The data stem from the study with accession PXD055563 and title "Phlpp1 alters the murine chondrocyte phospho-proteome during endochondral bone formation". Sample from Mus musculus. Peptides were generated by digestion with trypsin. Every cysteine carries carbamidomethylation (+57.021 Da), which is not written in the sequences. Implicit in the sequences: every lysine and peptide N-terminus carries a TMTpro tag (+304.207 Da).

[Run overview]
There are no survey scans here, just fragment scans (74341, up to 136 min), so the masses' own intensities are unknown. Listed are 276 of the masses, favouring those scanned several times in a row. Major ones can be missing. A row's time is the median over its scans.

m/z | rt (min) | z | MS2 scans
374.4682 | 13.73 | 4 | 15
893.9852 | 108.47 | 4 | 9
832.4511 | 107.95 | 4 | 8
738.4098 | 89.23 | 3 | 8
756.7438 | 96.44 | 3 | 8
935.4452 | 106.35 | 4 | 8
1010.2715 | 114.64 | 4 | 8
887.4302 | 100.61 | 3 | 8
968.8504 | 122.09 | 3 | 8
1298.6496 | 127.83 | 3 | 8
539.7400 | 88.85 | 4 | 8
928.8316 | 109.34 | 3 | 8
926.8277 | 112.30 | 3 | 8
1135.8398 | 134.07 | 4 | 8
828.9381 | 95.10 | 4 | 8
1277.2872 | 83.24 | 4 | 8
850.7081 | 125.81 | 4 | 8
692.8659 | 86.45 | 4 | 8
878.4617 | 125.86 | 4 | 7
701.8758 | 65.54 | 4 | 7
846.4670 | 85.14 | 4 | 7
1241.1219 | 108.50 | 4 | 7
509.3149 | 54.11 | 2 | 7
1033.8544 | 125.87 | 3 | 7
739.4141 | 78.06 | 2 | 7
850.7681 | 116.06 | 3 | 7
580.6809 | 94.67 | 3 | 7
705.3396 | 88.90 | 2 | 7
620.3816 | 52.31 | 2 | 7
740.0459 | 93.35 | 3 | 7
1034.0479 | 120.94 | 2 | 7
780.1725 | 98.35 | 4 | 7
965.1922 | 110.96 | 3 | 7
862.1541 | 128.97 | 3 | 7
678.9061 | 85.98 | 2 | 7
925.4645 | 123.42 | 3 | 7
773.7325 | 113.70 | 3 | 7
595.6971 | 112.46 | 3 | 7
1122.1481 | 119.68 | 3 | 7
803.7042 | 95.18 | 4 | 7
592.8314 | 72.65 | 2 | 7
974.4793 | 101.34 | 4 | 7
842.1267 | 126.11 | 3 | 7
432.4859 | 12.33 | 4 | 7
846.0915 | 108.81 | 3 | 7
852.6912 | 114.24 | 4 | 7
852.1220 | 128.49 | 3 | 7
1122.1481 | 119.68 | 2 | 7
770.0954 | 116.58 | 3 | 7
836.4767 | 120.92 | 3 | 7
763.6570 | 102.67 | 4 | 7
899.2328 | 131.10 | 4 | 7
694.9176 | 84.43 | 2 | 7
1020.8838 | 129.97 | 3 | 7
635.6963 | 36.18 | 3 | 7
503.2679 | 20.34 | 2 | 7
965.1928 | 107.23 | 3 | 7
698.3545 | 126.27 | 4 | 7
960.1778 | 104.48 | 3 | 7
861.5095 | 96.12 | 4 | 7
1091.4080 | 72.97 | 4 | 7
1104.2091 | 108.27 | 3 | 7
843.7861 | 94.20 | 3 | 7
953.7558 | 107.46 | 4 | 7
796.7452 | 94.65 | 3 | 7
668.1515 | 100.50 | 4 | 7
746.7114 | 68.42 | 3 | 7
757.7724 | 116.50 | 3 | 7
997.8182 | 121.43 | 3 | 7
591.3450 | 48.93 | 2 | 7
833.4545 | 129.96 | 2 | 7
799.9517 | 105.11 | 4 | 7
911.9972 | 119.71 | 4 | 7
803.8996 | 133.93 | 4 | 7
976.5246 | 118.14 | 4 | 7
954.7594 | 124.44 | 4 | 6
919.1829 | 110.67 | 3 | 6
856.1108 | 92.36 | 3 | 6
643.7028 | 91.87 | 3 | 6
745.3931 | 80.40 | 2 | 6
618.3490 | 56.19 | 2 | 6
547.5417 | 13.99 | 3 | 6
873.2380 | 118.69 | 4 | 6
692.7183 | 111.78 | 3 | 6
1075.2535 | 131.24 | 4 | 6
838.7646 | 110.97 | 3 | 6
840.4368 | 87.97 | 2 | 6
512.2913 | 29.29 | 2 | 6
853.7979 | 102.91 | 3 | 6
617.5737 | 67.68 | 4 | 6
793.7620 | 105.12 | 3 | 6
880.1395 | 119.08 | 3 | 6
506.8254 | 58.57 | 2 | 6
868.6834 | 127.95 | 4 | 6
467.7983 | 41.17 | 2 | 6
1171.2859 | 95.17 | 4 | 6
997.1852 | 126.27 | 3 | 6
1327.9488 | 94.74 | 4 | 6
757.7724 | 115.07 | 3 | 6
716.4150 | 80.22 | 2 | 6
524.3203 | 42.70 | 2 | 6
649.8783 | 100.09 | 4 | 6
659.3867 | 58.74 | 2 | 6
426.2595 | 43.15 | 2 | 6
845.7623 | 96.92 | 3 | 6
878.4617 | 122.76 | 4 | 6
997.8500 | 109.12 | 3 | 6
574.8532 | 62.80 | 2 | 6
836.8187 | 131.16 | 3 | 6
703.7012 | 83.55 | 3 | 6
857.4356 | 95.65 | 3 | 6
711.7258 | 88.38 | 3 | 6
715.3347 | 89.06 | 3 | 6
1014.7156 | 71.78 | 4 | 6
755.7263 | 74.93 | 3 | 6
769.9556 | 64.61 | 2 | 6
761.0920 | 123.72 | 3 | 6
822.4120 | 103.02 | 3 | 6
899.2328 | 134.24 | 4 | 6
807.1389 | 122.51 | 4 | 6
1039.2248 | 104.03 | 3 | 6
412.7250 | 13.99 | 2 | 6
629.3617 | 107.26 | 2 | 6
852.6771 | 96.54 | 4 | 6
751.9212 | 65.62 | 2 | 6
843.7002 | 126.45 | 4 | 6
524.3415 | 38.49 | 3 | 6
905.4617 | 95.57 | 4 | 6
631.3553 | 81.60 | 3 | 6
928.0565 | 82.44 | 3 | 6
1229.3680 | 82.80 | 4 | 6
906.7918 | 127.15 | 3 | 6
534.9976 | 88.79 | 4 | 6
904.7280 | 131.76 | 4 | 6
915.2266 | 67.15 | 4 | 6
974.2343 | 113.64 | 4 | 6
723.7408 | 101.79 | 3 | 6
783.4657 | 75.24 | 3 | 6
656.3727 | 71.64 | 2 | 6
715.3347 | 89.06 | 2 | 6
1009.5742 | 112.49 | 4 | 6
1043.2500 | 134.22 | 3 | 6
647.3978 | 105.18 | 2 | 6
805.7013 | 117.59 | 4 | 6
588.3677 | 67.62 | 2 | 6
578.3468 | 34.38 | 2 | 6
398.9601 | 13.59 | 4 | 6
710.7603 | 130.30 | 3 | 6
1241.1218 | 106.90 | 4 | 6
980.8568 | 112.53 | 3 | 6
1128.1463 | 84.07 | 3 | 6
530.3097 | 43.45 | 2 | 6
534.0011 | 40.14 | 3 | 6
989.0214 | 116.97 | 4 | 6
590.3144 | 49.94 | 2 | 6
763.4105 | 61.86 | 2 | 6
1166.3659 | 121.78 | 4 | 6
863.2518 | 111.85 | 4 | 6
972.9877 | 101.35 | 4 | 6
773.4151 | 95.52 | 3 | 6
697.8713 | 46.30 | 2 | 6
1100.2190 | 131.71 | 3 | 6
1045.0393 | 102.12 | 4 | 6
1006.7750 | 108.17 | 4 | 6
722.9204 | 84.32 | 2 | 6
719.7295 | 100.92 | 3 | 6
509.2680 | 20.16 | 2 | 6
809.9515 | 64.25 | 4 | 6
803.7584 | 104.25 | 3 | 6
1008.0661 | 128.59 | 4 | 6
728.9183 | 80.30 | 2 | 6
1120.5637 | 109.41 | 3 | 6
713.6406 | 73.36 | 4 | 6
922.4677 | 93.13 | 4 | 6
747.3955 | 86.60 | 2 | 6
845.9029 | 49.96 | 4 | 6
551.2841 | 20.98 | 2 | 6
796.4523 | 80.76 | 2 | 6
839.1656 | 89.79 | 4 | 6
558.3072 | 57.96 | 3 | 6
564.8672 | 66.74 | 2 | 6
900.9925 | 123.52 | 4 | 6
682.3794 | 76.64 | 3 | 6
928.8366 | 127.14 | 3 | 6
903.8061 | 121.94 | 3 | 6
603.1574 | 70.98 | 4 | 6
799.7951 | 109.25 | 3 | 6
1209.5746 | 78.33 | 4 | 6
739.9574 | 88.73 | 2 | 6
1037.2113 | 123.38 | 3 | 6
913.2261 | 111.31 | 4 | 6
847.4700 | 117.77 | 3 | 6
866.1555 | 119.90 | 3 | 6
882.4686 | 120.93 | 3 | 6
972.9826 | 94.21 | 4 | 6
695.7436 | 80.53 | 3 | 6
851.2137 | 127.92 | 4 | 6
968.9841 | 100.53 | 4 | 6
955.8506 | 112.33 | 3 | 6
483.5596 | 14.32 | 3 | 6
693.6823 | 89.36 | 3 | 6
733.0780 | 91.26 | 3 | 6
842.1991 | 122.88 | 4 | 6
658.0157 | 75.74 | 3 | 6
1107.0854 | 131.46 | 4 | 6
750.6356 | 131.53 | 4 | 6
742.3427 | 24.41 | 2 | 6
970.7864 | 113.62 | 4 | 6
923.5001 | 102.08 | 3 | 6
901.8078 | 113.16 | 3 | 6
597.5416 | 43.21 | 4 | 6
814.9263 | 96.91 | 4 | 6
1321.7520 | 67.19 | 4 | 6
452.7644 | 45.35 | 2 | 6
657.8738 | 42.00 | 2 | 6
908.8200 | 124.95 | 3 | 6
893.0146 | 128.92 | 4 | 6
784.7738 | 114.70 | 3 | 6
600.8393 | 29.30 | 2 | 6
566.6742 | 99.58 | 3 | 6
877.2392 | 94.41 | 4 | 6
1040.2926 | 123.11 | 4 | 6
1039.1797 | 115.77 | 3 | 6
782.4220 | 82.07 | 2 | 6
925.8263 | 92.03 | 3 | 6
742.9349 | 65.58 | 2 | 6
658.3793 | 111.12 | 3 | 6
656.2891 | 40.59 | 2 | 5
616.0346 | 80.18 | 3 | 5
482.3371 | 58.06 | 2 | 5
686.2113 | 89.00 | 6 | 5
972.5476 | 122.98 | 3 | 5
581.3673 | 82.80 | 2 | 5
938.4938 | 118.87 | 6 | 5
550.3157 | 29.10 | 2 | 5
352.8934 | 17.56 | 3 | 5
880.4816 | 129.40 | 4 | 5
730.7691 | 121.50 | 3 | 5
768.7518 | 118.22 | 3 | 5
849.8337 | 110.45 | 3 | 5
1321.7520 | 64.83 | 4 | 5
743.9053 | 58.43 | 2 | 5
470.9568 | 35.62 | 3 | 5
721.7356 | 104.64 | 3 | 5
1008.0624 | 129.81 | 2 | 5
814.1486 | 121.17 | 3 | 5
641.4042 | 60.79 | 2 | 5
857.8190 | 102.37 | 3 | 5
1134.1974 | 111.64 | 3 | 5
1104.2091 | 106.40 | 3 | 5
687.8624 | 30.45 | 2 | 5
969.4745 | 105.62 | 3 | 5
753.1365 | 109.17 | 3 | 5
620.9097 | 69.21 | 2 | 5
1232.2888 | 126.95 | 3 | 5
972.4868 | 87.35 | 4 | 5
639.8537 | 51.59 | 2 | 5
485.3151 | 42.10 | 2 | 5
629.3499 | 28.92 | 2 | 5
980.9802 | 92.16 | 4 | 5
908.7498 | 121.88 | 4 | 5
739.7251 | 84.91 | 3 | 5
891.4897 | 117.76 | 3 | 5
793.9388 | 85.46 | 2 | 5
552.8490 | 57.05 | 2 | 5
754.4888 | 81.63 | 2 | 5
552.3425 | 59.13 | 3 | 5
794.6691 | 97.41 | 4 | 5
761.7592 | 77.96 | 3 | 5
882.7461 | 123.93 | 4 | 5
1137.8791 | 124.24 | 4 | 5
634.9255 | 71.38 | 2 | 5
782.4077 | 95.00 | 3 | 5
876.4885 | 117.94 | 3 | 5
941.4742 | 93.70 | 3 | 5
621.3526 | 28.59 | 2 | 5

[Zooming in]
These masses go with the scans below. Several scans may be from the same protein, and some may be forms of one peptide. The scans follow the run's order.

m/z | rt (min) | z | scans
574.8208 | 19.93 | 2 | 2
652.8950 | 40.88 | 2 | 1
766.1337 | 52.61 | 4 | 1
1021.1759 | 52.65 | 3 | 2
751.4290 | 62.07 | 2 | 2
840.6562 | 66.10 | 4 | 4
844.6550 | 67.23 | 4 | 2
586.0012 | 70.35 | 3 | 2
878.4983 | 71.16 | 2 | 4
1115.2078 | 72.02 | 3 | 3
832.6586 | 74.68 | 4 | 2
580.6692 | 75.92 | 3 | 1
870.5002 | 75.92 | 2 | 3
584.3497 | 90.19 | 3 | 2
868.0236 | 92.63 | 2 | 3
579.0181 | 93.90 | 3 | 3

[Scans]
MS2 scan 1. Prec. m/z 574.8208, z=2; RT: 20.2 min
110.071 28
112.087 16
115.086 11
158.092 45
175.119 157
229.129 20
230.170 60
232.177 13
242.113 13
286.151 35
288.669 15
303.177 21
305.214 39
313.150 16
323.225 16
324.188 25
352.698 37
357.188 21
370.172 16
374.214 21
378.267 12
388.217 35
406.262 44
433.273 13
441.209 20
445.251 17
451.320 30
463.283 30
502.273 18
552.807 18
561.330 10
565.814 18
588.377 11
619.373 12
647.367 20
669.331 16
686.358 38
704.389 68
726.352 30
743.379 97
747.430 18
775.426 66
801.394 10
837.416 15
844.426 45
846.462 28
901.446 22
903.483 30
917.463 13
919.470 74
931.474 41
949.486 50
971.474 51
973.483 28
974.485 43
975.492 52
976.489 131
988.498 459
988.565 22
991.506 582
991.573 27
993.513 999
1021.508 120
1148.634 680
Peak labels:
175.119 → y1 +R
303.177 → y3 +GA
374.214 → y4 +A
445.251 → y5 +A
502.273 → y6 +G
686.358 → y8 +P[+15.9949]A
743.379 → y9 +G
406.262 → b1 +T
463.283 → b2 +G
647.367 → b4 +P[+15.9949]A
704.389 → b5 +G
775.426 → b6 +A
846.462 → b7 +A
903.483 → b8 +G
158.092 → y1-17
229.129 → y2-17
286.151 → y3-17
357.188 → y4-17
669.331 → y8-17
726.352 → y9-17
378.267 → a1
619.373 → a4
747.430 → a6
565.814 → prec-18^2
1148.634 → prec
112.087 → R-17 immonium
305.214 → tag ion
Assignment: TGP[+15.9949]AGAAGAR, 75%

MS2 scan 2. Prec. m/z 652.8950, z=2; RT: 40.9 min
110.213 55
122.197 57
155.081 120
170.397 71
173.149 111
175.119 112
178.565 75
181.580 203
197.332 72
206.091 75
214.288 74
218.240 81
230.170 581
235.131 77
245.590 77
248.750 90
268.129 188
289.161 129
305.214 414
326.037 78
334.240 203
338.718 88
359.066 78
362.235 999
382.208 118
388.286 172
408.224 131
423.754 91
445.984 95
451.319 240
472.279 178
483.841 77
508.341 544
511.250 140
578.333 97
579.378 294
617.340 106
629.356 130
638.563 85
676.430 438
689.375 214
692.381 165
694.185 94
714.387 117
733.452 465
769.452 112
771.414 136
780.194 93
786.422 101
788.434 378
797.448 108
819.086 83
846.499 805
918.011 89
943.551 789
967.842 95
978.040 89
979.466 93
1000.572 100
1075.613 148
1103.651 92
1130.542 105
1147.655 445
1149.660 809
Peak labels:
451.319 → y1 +K
508.341 → y2 +G
579.378 → y3 +A
676.430 → y4 +P
338.718 → y4^2
733.452 → y5 +G
846.499 → y6 +P[+15.9949]
423.754 → y6^2
943.551 → y7 +P
472.279 → y7^2
362.235 → b1 +G
629.356 → b4 +PP[+15.9949]G
797.448 → b6 +PA
334.240 → a1
769.452 → a6
155.081 → internal GP
268.129 → internal PP[+15.9949]G
305.214 → tag ion
Assignment: GPP[+15.9949]GPAGK, 75%

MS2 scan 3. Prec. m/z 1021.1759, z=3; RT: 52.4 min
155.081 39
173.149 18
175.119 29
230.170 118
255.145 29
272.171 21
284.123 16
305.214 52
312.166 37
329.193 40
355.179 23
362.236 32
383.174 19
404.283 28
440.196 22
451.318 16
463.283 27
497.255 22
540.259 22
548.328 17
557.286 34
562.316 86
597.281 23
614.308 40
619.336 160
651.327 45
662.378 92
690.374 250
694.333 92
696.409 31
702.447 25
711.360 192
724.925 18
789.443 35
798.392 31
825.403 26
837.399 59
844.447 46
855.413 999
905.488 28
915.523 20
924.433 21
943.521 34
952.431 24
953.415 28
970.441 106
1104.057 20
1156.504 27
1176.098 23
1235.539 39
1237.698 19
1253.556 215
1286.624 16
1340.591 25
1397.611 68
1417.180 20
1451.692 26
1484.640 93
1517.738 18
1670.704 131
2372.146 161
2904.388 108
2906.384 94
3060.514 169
Peak labels:
175.119 → y1 +R
272.171 → y2 +P
329.193 → y3 +G
557.286 → y5 +PM
614.308 → y6 +G
711.360 → y7 +P
798.392 → y8 +S
855.413 → y9 +G
362.236 → b1 +G
562.316 → b3 +EA
619.336 → b4 +G
690.374 → b5 +A
696.409 → b9^2
724.925 → b10^2 +G
789.443 → b11^2 +E
255.145 → y2-17
312.166 → y3-17
540.259 → y5-17
597.281 → y6-17
694.333 → y7-17
837.399 → y9-18
952.431 → y10-17
1235.539 → y13-17
463.283 → a2
662.378 → a5
3060.514 → prec
155.081 → internal PG
284.123 → internal PGE
383.174 → internal PGPM
440.196 → internal PGPMG
702.447 → internal P[+15.9949]GVK
305.214 → tag ion
Assignment: GEAGAP[+15.9949]GVKGESGSPGENGSPGPMGPR at M+1, 80%; else GEAGAPGVKGESGSP[+15.9949]GENGSPGPMGPR at M+1, 5%

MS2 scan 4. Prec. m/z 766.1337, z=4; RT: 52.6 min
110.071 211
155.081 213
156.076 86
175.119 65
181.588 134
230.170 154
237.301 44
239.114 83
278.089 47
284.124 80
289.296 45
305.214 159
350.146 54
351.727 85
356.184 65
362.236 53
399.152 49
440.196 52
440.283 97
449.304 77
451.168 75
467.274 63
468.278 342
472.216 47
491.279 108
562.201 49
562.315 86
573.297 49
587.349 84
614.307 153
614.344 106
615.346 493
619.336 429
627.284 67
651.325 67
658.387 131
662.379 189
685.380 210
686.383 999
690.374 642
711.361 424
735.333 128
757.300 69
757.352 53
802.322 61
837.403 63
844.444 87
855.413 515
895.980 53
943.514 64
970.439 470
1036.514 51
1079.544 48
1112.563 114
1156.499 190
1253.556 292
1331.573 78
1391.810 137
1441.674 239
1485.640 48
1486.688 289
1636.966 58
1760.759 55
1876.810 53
Peak labels:
175.119 → y1 +R
614.307 → y6
711.361 → y7 +P
356.184 → y7^2
855.413 → y9 +GS
362.236 → b1 +G
491.279 → b2 +E
562.315 → b3 +A
619.336 → b4 +G
690.374 → b5 +A
844.444 → b7 +PG
943.514 → b8 +V
837.403 → y9-18
662.379 → a5
440.196 → internal PGPMG
305.214 → tag ion
Assignment: GEAGAPGVKGESGSP[+15.9949]GENGSPGPMGPR at M+1, 70%

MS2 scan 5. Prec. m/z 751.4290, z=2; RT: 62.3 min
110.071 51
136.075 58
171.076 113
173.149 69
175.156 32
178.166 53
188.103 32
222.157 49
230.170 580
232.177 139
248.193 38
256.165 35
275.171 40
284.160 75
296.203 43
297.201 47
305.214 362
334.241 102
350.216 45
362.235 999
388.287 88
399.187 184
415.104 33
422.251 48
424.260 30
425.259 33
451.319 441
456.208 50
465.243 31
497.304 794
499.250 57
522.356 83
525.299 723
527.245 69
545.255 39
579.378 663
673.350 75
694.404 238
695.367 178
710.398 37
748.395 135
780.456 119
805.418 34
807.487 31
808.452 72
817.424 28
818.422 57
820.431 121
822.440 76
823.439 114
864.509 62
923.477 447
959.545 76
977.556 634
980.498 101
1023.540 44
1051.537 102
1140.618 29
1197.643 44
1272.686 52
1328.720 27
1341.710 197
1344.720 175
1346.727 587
Peak labels:
451.319 → y1 +K
522.356 → y2 +A
579.378 → y3 +G
694.404 → y4 +D
807.487 → y5 +L
864.509 → y6 +G
977.556 → y7 +P[+15.9949]
1140.618 → y8 +Y
362.235 → b1 +G
525.299 → b2 +Y
695.367 → b4 +P[+15.9949]G
808.452 → b5 +L
923.477 → b6 +D
980.498 → b7 +G
1051.537 → b8 +A
959.545 → y7-18
334.241 → a1
497.304 → a2
780.456 → a5
1023.540 → a8
171.076 → internal P[+15.9949]G
284.160 → internal P[+15.9949]GL
399.187 → internal P[+15.9949]GLD
456.208 → internal P[+15.9949]GLDG
527.245 → internal P[+15.9949]GLDGA
136.075 → Y immonium
305.214 → tag ion
Assignment: GYP[+15.9949]GLDGAK, 90%

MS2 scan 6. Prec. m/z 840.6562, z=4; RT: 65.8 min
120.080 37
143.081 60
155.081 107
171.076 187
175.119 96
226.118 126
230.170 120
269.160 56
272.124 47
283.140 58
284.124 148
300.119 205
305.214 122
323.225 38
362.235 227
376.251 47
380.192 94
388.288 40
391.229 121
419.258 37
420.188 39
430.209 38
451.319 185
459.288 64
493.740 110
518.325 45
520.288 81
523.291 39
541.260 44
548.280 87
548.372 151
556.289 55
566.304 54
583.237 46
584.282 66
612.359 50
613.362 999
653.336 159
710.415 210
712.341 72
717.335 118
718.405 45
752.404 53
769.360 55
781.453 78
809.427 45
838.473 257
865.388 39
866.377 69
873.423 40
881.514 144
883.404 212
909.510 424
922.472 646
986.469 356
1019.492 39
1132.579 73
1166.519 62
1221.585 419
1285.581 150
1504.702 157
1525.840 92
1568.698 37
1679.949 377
Peak labels:
175.119 → y1 +R
717.335 → y7
873.423 → y9 +GV
986.469 → y10 +P[+15.9949]
493.740 → y10^2
1285.581 → y13 +P[+15.9949]GE
1568.698 → y16 +PGE
362.235 → b1 +G
459.288 → b2 +P
613.362 → b4 +PG
710.415 → b5 +P
781.453 → b6 +A
838.473 → b7 +G
909.510 → b8 +A
566.304 → y6-64
653.336 → y7-64
752.404 → y8-64
809.427 → y9-64
922.472 → y10-64
1221.585 → y13-64
1504.702 → y16-64
881.514 → a8
226.118 → internal GPA
283.140 → internal GPQ
284.124 → internal PGE
300.119 → internal GEP[+15.9949]
380.192 → internal PGPQ
430.209 → internal PQGF
583.237 → internal PGEP[+15.9949]GE
584.282 → internal PGPQGF
120.080 → F immonium
305.214 → tag ion
Assignment: GPPGPAGAPGPQGFQGNPGEP[+15.9949]GEP[+15.9949]GVSGPM[+15.9949]GPR, 35%

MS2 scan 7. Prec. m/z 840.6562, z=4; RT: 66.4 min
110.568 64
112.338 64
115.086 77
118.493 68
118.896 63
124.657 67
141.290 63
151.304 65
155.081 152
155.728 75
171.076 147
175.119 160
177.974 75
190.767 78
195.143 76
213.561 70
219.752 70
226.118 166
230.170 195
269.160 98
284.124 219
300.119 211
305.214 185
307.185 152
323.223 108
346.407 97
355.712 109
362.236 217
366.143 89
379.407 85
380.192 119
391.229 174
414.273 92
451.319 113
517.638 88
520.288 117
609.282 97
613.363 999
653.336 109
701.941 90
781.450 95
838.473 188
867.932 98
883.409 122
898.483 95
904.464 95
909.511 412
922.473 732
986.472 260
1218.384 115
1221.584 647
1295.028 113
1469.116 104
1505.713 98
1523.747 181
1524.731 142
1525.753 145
Peak labels:
175.119 → y1 +R
986.472 → y10
362.236 → b1 +G
613.363 → b4 +PPG
781.450 → b6 +PA
838.473 → b7 +G
909.511 → b8 +A
653.336 → y7-64
922.473 → y10-64
226.118 → internal GPA
284.124 → internal PGE
300.119 → internal GEP[+15.9949]
380.192 → internal PGPAG
305.214 → tag ion
Assignment: GPPGPAGAP[+15.9949]GPQGFQGNPGEPGEP[+15.9949]GVSGPM[+15.9949]GPR, 15%; else GPPGPAGAPGPQGFQGNP[+15.9949]GEPGEP[+15.9949]GVSGPM[+15.9949]GPR, 5%; else GPPGPAGAPGPQGFQGNPGEP[+15.9949]GEP[+15.9949]GVSGPM[+15.9949]GPR, 5%

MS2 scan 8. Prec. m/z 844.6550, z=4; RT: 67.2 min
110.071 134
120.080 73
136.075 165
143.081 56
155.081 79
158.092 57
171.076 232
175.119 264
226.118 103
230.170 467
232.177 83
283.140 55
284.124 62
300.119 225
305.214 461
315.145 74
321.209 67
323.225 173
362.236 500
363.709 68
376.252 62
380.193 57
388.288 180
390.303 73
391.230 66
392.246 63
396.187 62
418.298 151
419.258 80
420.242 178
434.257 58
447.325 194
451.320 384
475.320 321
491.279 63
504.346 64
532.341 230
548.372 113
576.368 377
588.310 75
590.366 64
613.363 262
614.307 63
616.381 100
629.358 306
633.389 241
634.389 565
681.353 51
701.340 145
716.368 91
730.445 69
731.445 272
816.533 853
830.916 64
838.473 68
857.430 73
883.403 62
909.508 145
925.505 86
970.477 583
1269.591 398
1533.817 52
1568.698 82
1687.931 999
Peak labels:
175.119 → y1 +R
614.307 → y6
701.340 → y7 +S
857.430 → y9 +GV
970.477 → y10 +P[+15.9949]
1269.591 → y13 +P[+15.9949]GE
1568.698 → y16 +P[+15.9949]GE
362.236 → b1 +G
613.363 → b4 +PPG
838.473 → b7 +PAG
909.508 → b8 +A
158.092 → y1-17
226.118 → internal GPA
283.140 → internal GPQ
300.119 → internal P[+15.9949]GE
380.193 → internal PGPAG
396.187 → internal P[+15.9949]GPQ
120.080 → F immonium
305.214 → tag ion
Assignment: GPPGPAGAP[+15.9949]GPQGFQGNP[+15.9949]GEP[+15.9949]GEP[+15.9949]GVSGPMGPR, 35%

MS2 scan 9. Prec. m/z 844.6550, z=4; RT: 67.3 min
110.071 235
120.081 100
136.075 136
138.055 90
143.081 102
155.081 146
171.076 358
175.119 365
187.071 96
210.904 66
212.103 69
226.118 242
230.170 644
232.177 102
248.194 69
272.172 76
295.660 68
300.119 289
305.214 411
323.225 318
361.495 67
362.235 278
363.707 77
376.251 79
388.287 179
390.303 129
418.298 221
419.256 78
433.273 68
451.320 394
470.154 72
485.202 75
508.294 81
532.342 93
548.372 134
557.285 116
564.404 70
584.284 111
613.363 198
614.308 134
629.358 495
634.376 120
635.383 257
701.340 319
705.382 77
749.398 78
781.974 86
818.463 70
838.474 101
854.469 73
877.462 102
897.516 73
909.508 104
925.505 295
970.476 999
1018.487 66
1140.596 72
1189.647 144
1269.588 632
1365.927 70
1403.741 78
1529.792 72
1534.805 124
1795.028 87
Peak labels:
175.119 → y1 +R
272.172 → y2 +P
557.285 → y5 +PMG
614.308 → y6 +G
701.340 → y7 +S
970.476 → y10 +P[+15.9949]GV
1269.588 → y13 +P[+15.9949]GE
362.235 → b1 +G
629.358 → b4 +PP[+15.9949]G
854.469 → b7 +PAG
925.505 → b8 +A
897.516 → a8
226.118 → internal GPA
300.119 → internal GEP[+15.9949]
120.081 → F immonium
305.214 → tag ion
Assignment: GPP[+15.9949]GPAGAP[+15.9949]GPQGFQGNPGEP[+15.9949]GEP[+15.9949]GVSGPMGPR, 35%

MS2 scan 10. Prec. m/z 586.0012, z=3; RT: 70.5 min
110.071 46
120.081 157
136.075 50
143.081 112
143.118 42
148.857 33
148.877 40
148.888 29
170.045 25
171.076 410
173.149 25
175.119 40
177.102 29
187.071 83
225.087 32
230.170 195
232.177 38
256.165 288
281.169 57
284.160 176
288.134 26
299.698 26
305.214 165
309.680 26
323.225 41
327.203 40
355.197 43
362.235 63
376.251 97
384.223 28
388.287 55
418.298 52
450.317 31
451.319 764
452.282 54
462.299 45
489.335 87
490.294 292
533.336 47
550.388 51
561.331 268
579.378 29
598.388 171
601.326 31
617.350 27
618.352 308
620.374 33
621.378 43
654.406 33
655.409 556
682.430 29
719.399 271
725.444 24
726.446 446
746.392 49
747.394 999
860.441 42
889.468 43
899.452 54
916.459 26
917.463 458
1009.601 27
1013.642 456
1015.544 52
Peak labels:
451.319 → y1 +K
598.388 → y2 +F
299.698 → y2^2
655.409 → y3 +G
726.446 → y4 +A
1009.601 → y7 +P[+15.9949]GI
362.235 → b1 +G
490.294 → b2 +Q
561.331 → b3 +A
618.352 → b4 +G
747.394 → b5 +E
860.441 → b6 +P[+15.9949]
917.463 → b7 +G
601.326 → b4-17
899.452 → b7-18
462.299 → a2
533.336 → a3
719.399 → a5
889.468 → a7
143.081 → internal P[+15.9949]G-28
171.076 → internal P[+15.9949]G
187.071 → internal GE
284.160 → internal P[+15.9949]GI
355.197 → internal P[+15.9949]GIA
120.081 → F immonium
305.214 → tag ion
Assignment: GQAGEP[+15.9949]GIAGFK, 90%

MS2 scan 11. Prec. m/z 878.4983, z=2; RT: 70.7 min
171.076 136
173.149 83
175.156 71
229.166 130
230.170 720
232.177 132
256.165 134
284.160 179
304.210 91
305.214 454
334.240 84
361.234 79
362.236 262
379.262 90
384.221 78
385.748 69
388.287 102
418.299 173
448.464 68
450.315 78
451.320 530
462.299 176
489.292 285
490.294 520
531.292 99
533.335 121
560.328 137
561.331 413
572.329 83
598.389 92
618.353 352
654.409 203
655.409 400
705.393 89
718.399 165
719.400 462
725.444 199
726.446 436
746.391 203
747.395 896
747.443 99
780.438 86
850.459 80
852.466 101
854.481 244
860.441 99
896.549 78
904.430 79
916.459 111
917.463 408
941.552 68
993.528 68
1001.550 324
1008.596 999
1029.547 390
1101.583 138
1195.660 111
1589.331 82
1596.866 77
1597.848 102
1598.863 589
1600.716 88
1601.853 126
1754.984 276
The same neutral mass as scan 10, in a different charge state and at about the same time. Shared peaks include that scan's b4, b5, b6, b7, y1, y2, y3 and y4.
Peak labels:
451.320 → y1 +K
598.389 → y2 +F
655.409 → y3 +G
726.446 → y4 +A
896.549 → y6 +GI
1195.660 → y9 +GEP[+15.9949]
362.236 → b1 +G
490.294 → b2 +Q
561.331 → b3 +A
618.353 → b4 +G
747.395 → b5 +E
860.441 → b6 +P[+15.9949]
917.463 → b7 +G
1101.583 → b9 +IA
334.240 → a1
462.299 → a2
533.335 → a3
719.400 → a5
284.160 → internal P[+15.9949]GI
305.214 → tag ion
Assignment: GQAGEP[+15.9949]GIAGFK, 90%

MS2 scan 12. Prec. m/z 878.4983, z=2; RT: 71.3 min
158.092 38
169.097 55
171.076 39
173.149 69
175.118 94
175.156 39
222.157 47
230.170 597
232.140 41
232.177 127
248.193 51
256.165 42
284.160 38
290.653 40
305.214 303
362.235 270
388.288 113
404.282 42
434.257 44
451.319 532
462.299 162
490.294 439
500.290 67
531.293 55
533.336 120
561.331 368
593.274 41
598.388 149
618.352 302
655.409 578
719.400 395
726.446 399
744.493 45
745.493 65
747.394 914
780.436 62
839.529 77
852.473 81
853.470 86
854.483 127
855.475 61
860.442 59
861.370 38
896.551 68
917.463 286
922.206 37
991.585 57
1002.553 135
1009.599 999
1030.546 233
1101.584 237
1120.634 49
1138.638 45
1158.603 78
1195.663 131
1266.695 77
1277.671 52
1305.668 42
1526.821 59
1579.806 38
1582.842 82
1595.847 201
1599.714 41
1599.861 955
Same precursor as scan 11. The peaks in common include that scan's b7, b9, y1, y2, y3, y4, y6 and y9.
Peak labels:
451.319 → y1 +K
598.388 → y2 +F
655.409 → y3 +G
726.446 → y4 +A
839.529 → y5 +I
896.551 → y6 +G
1009.599 → y7 +P[+15.9949]
1138.638 → y8 +E
1195.663 → y9 +G
1266.695 → y10 +A
362.235 → b1 +G
490.294 → b2 +Q
561.331 → b3 +A
618.352 → b4 +G
747.394 → b5 +E
860.442 → b6 +P[+15.9949]
917.463 → b7 +G
1030.546 → b8 +I
1101.584 → b9 +A
1158.603 → b10 +G
1305.668 → b11 +F
1120.634 → y8-18
462.299 → a2
533.336 → a3
719.400 → a5
1002.553 → a8
1277.671 → a11
171.076 → internal P[+15.9949]G
284.160 → internal P[+15.9949]GI
305.214 → tag ion
Assignment: GQAGEP[+15.9949]GIAGFK, 90%

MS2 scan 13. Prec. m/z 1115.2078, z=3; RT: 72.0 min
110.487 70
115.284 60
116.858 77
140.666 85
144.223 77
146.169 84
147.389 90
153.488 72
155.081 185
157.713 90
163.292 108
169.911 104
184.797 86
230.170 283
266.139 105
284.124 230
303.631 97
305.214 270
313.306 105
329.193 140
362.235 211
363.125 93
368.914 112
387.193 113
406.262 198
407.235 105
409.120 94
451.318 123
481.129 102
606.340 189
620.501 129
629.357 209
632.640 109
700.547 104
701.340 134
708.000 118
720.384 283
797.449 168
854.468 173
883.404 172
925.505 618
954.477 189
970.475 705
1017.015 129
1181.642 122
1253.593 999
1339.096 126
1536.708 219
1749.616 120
Peak labels:
329.193 → y3 +GPR
701.340 → y7
970.475 → y10 +P[+15.9949]GV
1253.593 → y13 +PGE
1536.708 → y16 +PGE
362.235 → b1 +G
629.357 → b4 +PP[+15.9949]G
797.449 → b6 +PA
854.468 → b7 +G
925.505 → b8 +A
155.081 → internal GP
284.124 → internal PGE
305.214 → tag ion
Assignment: GPP[+15.9949]GPAGAPGPQGFQGNPGEPGEP[+15.9949]GVSGPMGPR, 30%

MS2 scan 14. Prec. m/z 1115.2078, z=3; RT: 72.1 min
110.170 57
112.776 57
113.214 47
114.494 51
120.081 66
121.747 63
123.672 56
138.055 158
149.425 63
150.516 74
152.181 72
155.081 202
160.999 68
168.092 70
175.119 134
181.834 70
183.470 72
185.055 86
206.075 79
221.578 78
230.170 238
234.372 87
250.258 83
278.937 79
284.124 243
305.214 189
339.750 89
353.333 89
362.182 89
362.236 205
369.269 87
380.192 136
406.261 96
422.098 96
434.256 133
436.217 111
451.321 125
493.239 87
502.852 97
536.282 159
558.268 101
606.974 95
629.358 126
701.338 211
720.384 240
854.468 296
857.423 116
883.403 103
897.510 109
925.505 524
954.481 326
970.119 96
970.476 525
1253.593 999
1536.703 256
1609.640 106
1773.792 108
Peak labels:
175.119 → y1 +R
701.338 → y7
857.423 → y9 +GV
970.476 → y10 +P[+15.9949]
1253.593 → y13 +PGE
1536.703 → y16 +PGE
362.236 → b1 +G
629.358 → b4 +PP[+15.9949]G
854.468 → b7 +PAG
925.505 → b8 +A
897.510 → a8
155.081 → internal GP
284.124 → internal PGE
380.192 → internal PGPQ
436.217 → internal PP[+15.9949]GPA
493.239 → internal PP[+15.9949]GPAG
558.268 → internal PQGFQ
120.081 → F immonium
305.214 → tag ion
Assignment: GPP[+15.9949]GPAGAPGPQGFQGNPGEPGEP[+15.9949]GVSGPMGPR, 30%; else GPP[+15.9949]GPAGAPGPQGFQGNPGEP[+15.9949]GEPGVSGPMGPR, 10%

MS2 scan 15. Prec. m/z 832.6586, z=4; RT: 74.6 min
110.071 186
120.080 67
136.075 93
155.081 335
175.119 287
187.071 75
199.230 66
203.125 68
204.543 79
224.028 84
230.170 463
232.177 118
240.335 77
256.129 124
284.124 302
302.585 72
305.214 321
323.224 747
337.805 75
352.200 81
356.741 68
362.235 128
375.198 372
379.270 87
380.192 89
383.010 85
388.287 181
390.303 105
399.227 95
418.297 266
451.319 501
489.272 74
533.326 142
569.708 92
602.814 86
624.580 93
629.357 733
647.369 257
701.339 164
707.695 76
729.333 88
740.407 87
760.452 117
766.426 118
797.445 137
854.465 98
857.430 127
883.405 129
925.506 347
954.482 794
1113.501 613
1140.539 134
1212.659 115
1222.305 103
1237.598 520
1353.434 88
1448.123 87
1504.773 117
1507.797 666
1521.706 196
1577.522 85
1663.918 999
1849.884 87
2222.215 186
Peak labels:
175.119 → y1 +R
701.339 → y7
857.430 → y9 +GV
954.482 → y10 +P
1140.539 → y12 +GE
1237.598 → y13 +P
362.235 → b1 +G
629.357 → b4 +PP[+15.9949]G
797.445 → b6 +PA
854.465 → b7 +G
925.506 → b8 +A
284.124 → internal PGE
380.192 → internal PGPQ
120.080 → F immonium
305.214 → tag ion
Assignment: GPP[+15.9949]GPAGAPGPQGFQGNPGEPGEPGVSGPMGPR, 35%

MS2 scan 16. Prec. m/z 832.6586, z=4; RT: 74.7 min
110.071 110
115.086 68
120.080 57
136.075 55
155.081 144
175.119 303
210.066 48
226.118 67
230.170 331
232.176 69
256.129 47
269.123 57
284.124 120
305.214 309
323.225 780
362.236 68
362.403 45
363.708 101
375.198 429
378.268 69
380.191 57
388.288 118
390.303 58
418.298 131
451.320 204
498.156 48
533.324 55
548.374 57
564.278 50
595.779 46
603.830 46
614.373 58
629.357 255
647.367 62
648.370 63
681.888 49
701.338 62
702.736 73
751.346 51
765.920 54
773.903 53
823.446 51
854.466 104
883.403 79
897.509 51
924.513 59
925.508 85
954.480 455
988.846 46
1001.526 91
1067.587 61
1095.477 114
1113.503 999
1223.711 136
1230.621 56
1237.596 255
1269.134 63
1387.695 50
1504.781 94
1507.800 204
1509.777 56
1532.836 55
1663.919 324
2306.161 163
Peak labels:
175.119 → y1 +R
701.338 → y7
954.480 → y10 +PGV
1237.596 → y13 +PGE
362.236 → b1 +G
629.357 → b4 +PP[+15.9949]G
854.466 → b7 +PAG
925.508 → b8 +A
897.509 → a8
120.080 → F immonium
305.214 → tag ion
Assignment: GPP[+15.9949]GPAGAPGPQGFQGNPGEPGEPGVSGPMGPR, 35%

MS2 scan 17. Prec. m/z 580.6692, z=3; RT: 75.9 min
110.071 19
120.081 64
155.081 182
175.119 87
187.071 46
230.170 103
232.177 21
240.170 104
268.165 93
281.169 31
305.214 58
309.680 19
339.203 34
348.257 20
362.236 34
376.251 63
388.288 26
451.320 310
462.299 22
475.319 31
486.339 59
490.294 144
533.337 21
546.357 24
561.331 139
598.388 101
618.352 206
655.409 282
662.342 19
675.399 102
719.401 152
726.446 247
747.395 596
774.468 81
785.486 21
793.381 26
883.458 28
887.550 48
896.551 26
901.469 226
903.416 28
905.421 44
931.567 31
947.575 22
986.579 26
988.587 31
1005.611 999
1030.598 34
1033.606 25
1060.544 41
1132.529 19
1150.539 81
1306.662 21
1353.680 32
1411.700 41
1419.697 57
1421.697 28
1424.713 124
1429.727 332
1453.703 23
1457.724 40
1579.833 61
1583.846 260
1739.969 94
Relative to scan 10, the neutral mass is about 16.00 Da lighter. Shared peaks include that scan's b2, b3, b4, b5, y1, y2, y3 and y4. Moved by the same mass: scan 10's b7 to 901.469.
Peak labels:
451.320 → y1 +K
598.388 → y2 +F
655.409 → y3 +G
726.446 → y4 +A
896.551 → y6 +GI
362.236 → b1 +G
490.294 → b2 +Q
561.331 → b3 +A
618.352 → b4 +G
747.395 → b5 +E
901.469 → b7 +PG
883.458 → b7-18
462.299 → a2
533.337 → a3
719.401 → a5
268.165 → internal PGI
339.203 → internal PGIA
120.081 → F immonium
305.214 → tag ion
Assignment: GQAGEPGIAGFK, 99%

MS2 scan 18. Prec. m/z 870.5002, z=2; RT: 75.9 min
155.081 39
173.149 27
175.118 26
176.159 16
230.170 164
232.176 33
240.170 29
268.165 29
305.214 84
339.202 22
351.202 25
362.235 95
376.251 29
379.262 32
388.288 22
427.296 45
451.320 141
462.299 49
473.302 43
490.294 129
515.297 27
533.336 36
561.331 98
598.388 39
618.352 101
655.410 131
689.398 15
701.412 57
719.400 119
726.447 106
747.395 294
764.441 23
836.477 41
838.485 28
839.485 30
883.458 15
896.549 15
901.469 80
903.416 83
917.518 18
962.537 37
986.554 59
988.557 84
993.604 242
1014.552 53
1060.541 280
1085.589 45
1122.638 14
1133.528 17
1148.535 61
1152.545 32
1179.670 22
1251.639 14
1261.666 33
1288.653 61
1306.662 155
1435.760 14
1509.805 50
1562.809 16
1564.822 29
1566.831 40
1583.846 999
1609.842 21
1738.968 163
Same neutral mass as scan 17, at another charge and at about the same time. Recurring here: scan 17's b4, b5, b7, y1, y2, y3, y4 and y6.
Peak labels:
451.320 → y1 +K
598.388 → y2 +F
655.410 → y3 +G
726.447 → y4 +A
896.549 → y6 +GI
993.604 → y7 +P
1122.638 → y8 +E
1179.670 → y9 +G
362.235 → b1 +G
490.294 → b2 +Q
561.331 → b3 +A
618.352 → b4 +G
747.395 → b5 +E
901.469 → b7 +PG
1014.552 → b8 +I
1085.589 → b9 +A
883.458 → b7-18
462.299 → a2
533.336 → a3
719.400 → a5
986.554 → a8
268.165 → internal PGI
339.202 → internal PGIA
305.214 → tag ion
Assignment: GQAGEPGIAGFK, 99%

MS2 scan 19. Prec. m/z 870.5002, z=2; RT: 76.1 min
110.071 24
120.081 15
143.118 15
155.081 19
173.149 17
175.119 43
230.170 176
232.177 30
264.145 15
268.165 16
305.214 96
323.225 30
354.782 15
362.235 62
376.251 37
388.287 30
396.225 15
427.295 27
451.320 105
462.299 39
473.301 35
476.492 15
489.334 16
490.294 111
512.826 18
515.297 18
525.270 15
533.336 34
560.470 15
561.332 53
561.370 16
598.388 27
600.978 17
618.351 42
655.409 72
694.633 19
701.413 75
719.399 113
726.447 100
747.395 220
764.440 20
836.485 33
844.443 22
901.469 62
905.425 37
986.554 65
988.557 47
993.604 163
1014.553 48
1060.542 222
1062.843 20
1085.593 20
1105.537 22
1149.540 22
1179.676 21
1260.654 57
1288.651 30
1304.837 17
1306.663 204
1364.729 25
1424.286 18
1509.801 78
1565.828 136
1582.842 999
Same precursor as scan 18 and at about the same time. Shared peaks include scan 18's b8, b9, y1, y2, y3, y4, y7 and y9.
Peak labels:
451.320 → y1 +K
598.388 → y2 +F
655.409 → y3 +G
726.447 → y4 +A
993.604 → y7 +PGI
1179.676 → y9 +GE
362.235 → b1 +G
490.294 → b2 +Q
561.332 → b3 +A
618.351 → b4 +G
747.395 → b5 +E
844.443 → b6 +P
901.469 → b7 +G
1014.553 → b8 +I
1085.593 → b9 +A
462.299 → a2
533.336 → a3
719.399 → a5
986.554 → a8
268.165 → internal PGI
396.225 → internal PGIAG
120.081 → F immonium
305.214 → tag ion
Assignment: GQAGEPGIAGFK, 99%

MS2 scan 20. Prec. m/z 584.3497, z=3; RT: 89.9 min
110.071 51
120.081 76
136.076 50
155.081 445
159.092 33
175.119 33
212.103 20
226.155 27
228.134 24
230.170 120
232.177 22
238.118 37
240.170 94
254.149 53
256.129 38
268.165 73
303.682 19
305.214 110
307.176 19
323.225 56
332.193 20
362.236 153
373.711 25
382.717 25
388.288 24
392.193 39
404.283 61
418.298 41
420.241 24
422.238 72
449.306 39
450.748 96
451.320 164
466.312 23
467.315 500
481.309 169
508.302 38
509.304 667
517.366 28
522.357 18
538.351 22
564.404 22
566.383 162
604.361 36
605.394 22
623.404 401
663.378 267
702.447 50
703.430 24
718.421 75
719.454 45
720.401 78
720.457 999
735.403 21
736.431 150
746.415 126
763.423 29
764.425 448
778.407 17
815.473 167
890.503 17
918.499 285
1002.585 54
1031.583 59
Peak labels: none made
Assignment: none found

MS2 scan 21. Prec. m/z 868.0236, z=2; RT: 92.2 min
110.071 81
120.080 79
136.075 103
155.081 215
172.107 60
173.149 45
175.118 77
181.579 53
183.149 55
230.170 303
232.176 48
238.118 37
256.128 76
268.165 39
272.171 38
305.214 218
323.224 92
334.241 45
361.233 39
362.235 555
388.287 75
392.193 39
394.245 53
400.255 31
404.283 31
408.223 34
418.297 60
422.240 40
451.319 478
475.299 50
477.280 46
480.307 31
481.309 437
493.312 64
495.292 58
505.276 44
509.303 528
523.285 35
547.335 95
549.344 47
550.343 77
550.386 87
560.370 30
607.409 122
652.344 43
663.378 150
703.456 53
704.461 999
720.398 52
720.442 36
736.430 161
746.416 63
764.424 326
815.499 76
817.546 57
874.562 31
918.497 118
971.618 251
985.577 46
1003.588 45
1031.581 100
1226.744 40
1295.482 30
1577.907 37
Peak labels:
451.319 → y1 +K
550.386 → y2 +V
607.409 → y3 +G
704.461 → y4 +P
817.546 → y5 +L
874.562 → y6 +G
971.618 → y7 +P
1226.744 → y10 +PGT
362.235 → b1 +G
509.303 → b2 +F
663.378 → b4 +PG
764.424 → b5 +T
918.497 → b7 +PG
1031.581 → b8 +L
746.416 → b5-18
334.241 → a1
481.309 → a2
736.430 → a5
1003.588 → a8
155.081 → internal PG
238.118 → internal PGT-18
256.128 → internal PGT
268.165 → internal PGL
422.240 → internal PGLPG
523.285 → internal PGTPGL
120.080 → F immonium
305.214 → tag ion
Assignment: GFPGTPGLPGVK, 99%

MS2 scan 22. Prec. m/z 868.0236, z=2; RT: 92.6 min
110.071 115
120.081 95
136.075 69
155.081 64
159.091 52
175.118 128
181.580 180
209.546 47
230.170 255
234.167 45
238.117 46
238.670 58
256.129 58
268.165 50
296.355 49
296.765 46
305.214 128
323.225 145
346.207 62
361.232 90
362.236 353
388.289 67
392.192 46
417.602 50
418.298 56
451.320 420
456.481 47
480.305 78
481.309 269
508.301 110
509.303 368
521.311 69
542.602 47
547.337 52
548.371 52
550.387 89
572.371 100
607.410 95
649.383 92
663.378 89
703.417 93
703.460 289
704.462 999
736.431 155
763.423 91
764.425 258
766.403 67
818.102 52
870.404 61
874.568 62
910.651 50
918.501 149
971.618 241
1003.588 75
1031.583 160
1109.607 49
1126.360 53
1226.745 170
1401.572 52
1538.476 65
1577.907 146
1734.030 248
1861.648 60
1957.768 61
Same precursor as scan 21 and at about the same time. The peaks in common include scan 21's b8, y1, y2, y3, y4, y6, y7 and y10.
Peak labels:
451.320 → y1 +K
550.387 → y2 +V
607.410 → y3 +G
704.462 → y4 +P
874.568 → y6 +GL
971.618 → y7 +P
1226.745 → y10 +PGT
362.236 → b1 +G
509.303 → b2 +F
663.378 → b4 +PG
764.425 → b5 +T
918.501 → b7 +PG
1031.583 → b8 +L
481.309 → a2
736.431 → a5
1003.588 → a8
155.081 → internal PG
238.117 → internal PGT-18
256.129 → internal PGT
268.165 → internal PGL
521.311 → internal PGLPGV
120.081 → F immonium
305.214 → tag ion
Assignment: GFPGTPGLPGVK, 99%

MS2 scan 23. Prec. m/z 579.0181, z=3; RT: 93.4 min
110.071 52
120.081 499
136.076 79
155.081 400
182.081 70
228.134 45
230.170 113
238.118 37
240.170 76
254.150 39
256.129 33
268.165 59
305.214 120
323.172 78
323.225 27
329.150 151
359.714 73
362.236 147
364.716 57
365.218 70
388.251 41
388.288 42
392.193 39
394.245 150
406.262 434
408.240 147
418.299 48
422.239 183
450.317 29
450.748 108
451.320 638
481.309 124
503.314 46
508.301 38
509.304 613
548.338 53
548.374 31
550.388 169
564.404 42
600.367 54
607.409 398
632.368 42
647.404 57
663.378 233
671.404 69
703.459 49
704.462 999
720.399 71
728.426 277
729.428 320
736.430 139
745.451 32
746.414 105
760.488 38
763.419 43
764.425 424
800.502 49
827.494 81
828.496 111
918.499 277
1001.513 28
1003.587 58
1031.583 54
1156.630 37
The same neutral mass as scan 21, at another charge. Recurring here: scan 21's b4, b5, b7, b8, y1, y2, y3 and y4.
Peak labels:
451.320 → y1 +K
550.388 → y2 +V
607.409 → y3 +G
704.462 → y4 +P
362.236 → b1 +G
509.304 → b2 +F
663.378 → b4 +PG
764.425 → b5 +T
918.499 → b7 +PG
1031.583 → b8 +L
746.414 → b5-18
481.309 → a2
736.430 → a5
1003.587 → a8
155.081 → internal PG
238.118 → internal PGT-18
254.150 → internal PGV
256.129 → internal PGT
268.165 → internal PGL
365.218 → internal PGLP
422.239 → internal PGLPG
120.081 → F immonium
305.214 → tag ion
Assignment: GFPGTPGLPGVK, 99%

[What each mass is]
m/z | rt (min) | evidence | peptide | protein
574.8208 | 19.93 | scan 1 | TGP[+15.9949]AGAAGAR (uncertain) | Col2a1, if the peptide is right
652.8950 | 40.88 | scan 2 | GPP[+15.9949]GPAGK (uncertain) | Col2a1 (or a close relative), if the peptide is right
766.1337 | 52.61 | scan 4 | GEAGAPGVKGESGSP[+15.9949]GENGSPGPMGPR at M+1 (uncertain) | Col2a1, if the peptide is right
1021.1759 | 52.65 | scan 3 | GEAGAP[+15.9949]GVKGESGSPGENGSPGPMGPR at M+1 (site uncertain) | Col2a1
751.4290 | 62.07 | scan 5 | GYP[+15.9949]GLDGAK | Col2a1
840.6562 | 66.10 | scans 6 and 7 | GPPGPAGAPGPQGFQGNPGEP[+15.9949]GEP[+15.9949]GVSGPM[+15.9949]GPR (only a guess) | Col2a1, if the peptide is right
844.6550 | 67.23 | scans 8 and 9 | GPPGPAGAP[+15.9949]GPQGFQGNP[+15.9949]GEP[+15.9949]GEP[+15.9949]GVSGPMGPR (only a guess) | Col2a1, if the peptide is right
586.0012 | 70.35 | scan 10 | GQAGEP[+15.9949]GIAGFK | Col2a1
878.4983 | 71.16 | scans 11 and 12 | GQAGEP[+15.9949]GIAGFK | Col2a1
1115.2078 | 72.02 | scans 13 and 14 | GPP[+15.9949]GPAGAPGPQGFQGNPGEPGEP[+15.9949]GVSGPMGPR (only a guess) | Col2a1, if the peptide is right
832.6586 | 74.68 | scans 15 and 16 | GPP[+15.9949]GPAGAPGPQGFQGNPGEPGEPGVSGPMGPR (only a guess) | Col2a1, if the peptide is right
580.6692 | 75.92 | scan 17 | GQAGEPGIAGFK | Col2a1
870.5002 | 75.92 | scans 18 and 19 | GQAGEPGIAGFK | Col2a1
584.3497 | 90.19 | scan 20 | not assigned | -
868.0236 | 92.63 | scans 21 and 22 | GFPGTPGLPGVK | Col2a1
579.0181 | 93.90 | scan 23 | GFPGTPGLPGVK | Col2a1

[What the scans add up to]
- Scans 3, 5, 10, 11, 12, 17, 18, 19, 21, 22 and 23: 4 peptides of Collagen alpha-1(II) chain (Col2a1, P28481). These scans cover residues 276-287, 291-326 and 453-464 of its 1487 residues. Scans 1, 2, 4, 6, 7, 8, 9, 13, 14, 15 and 16 may belong here too.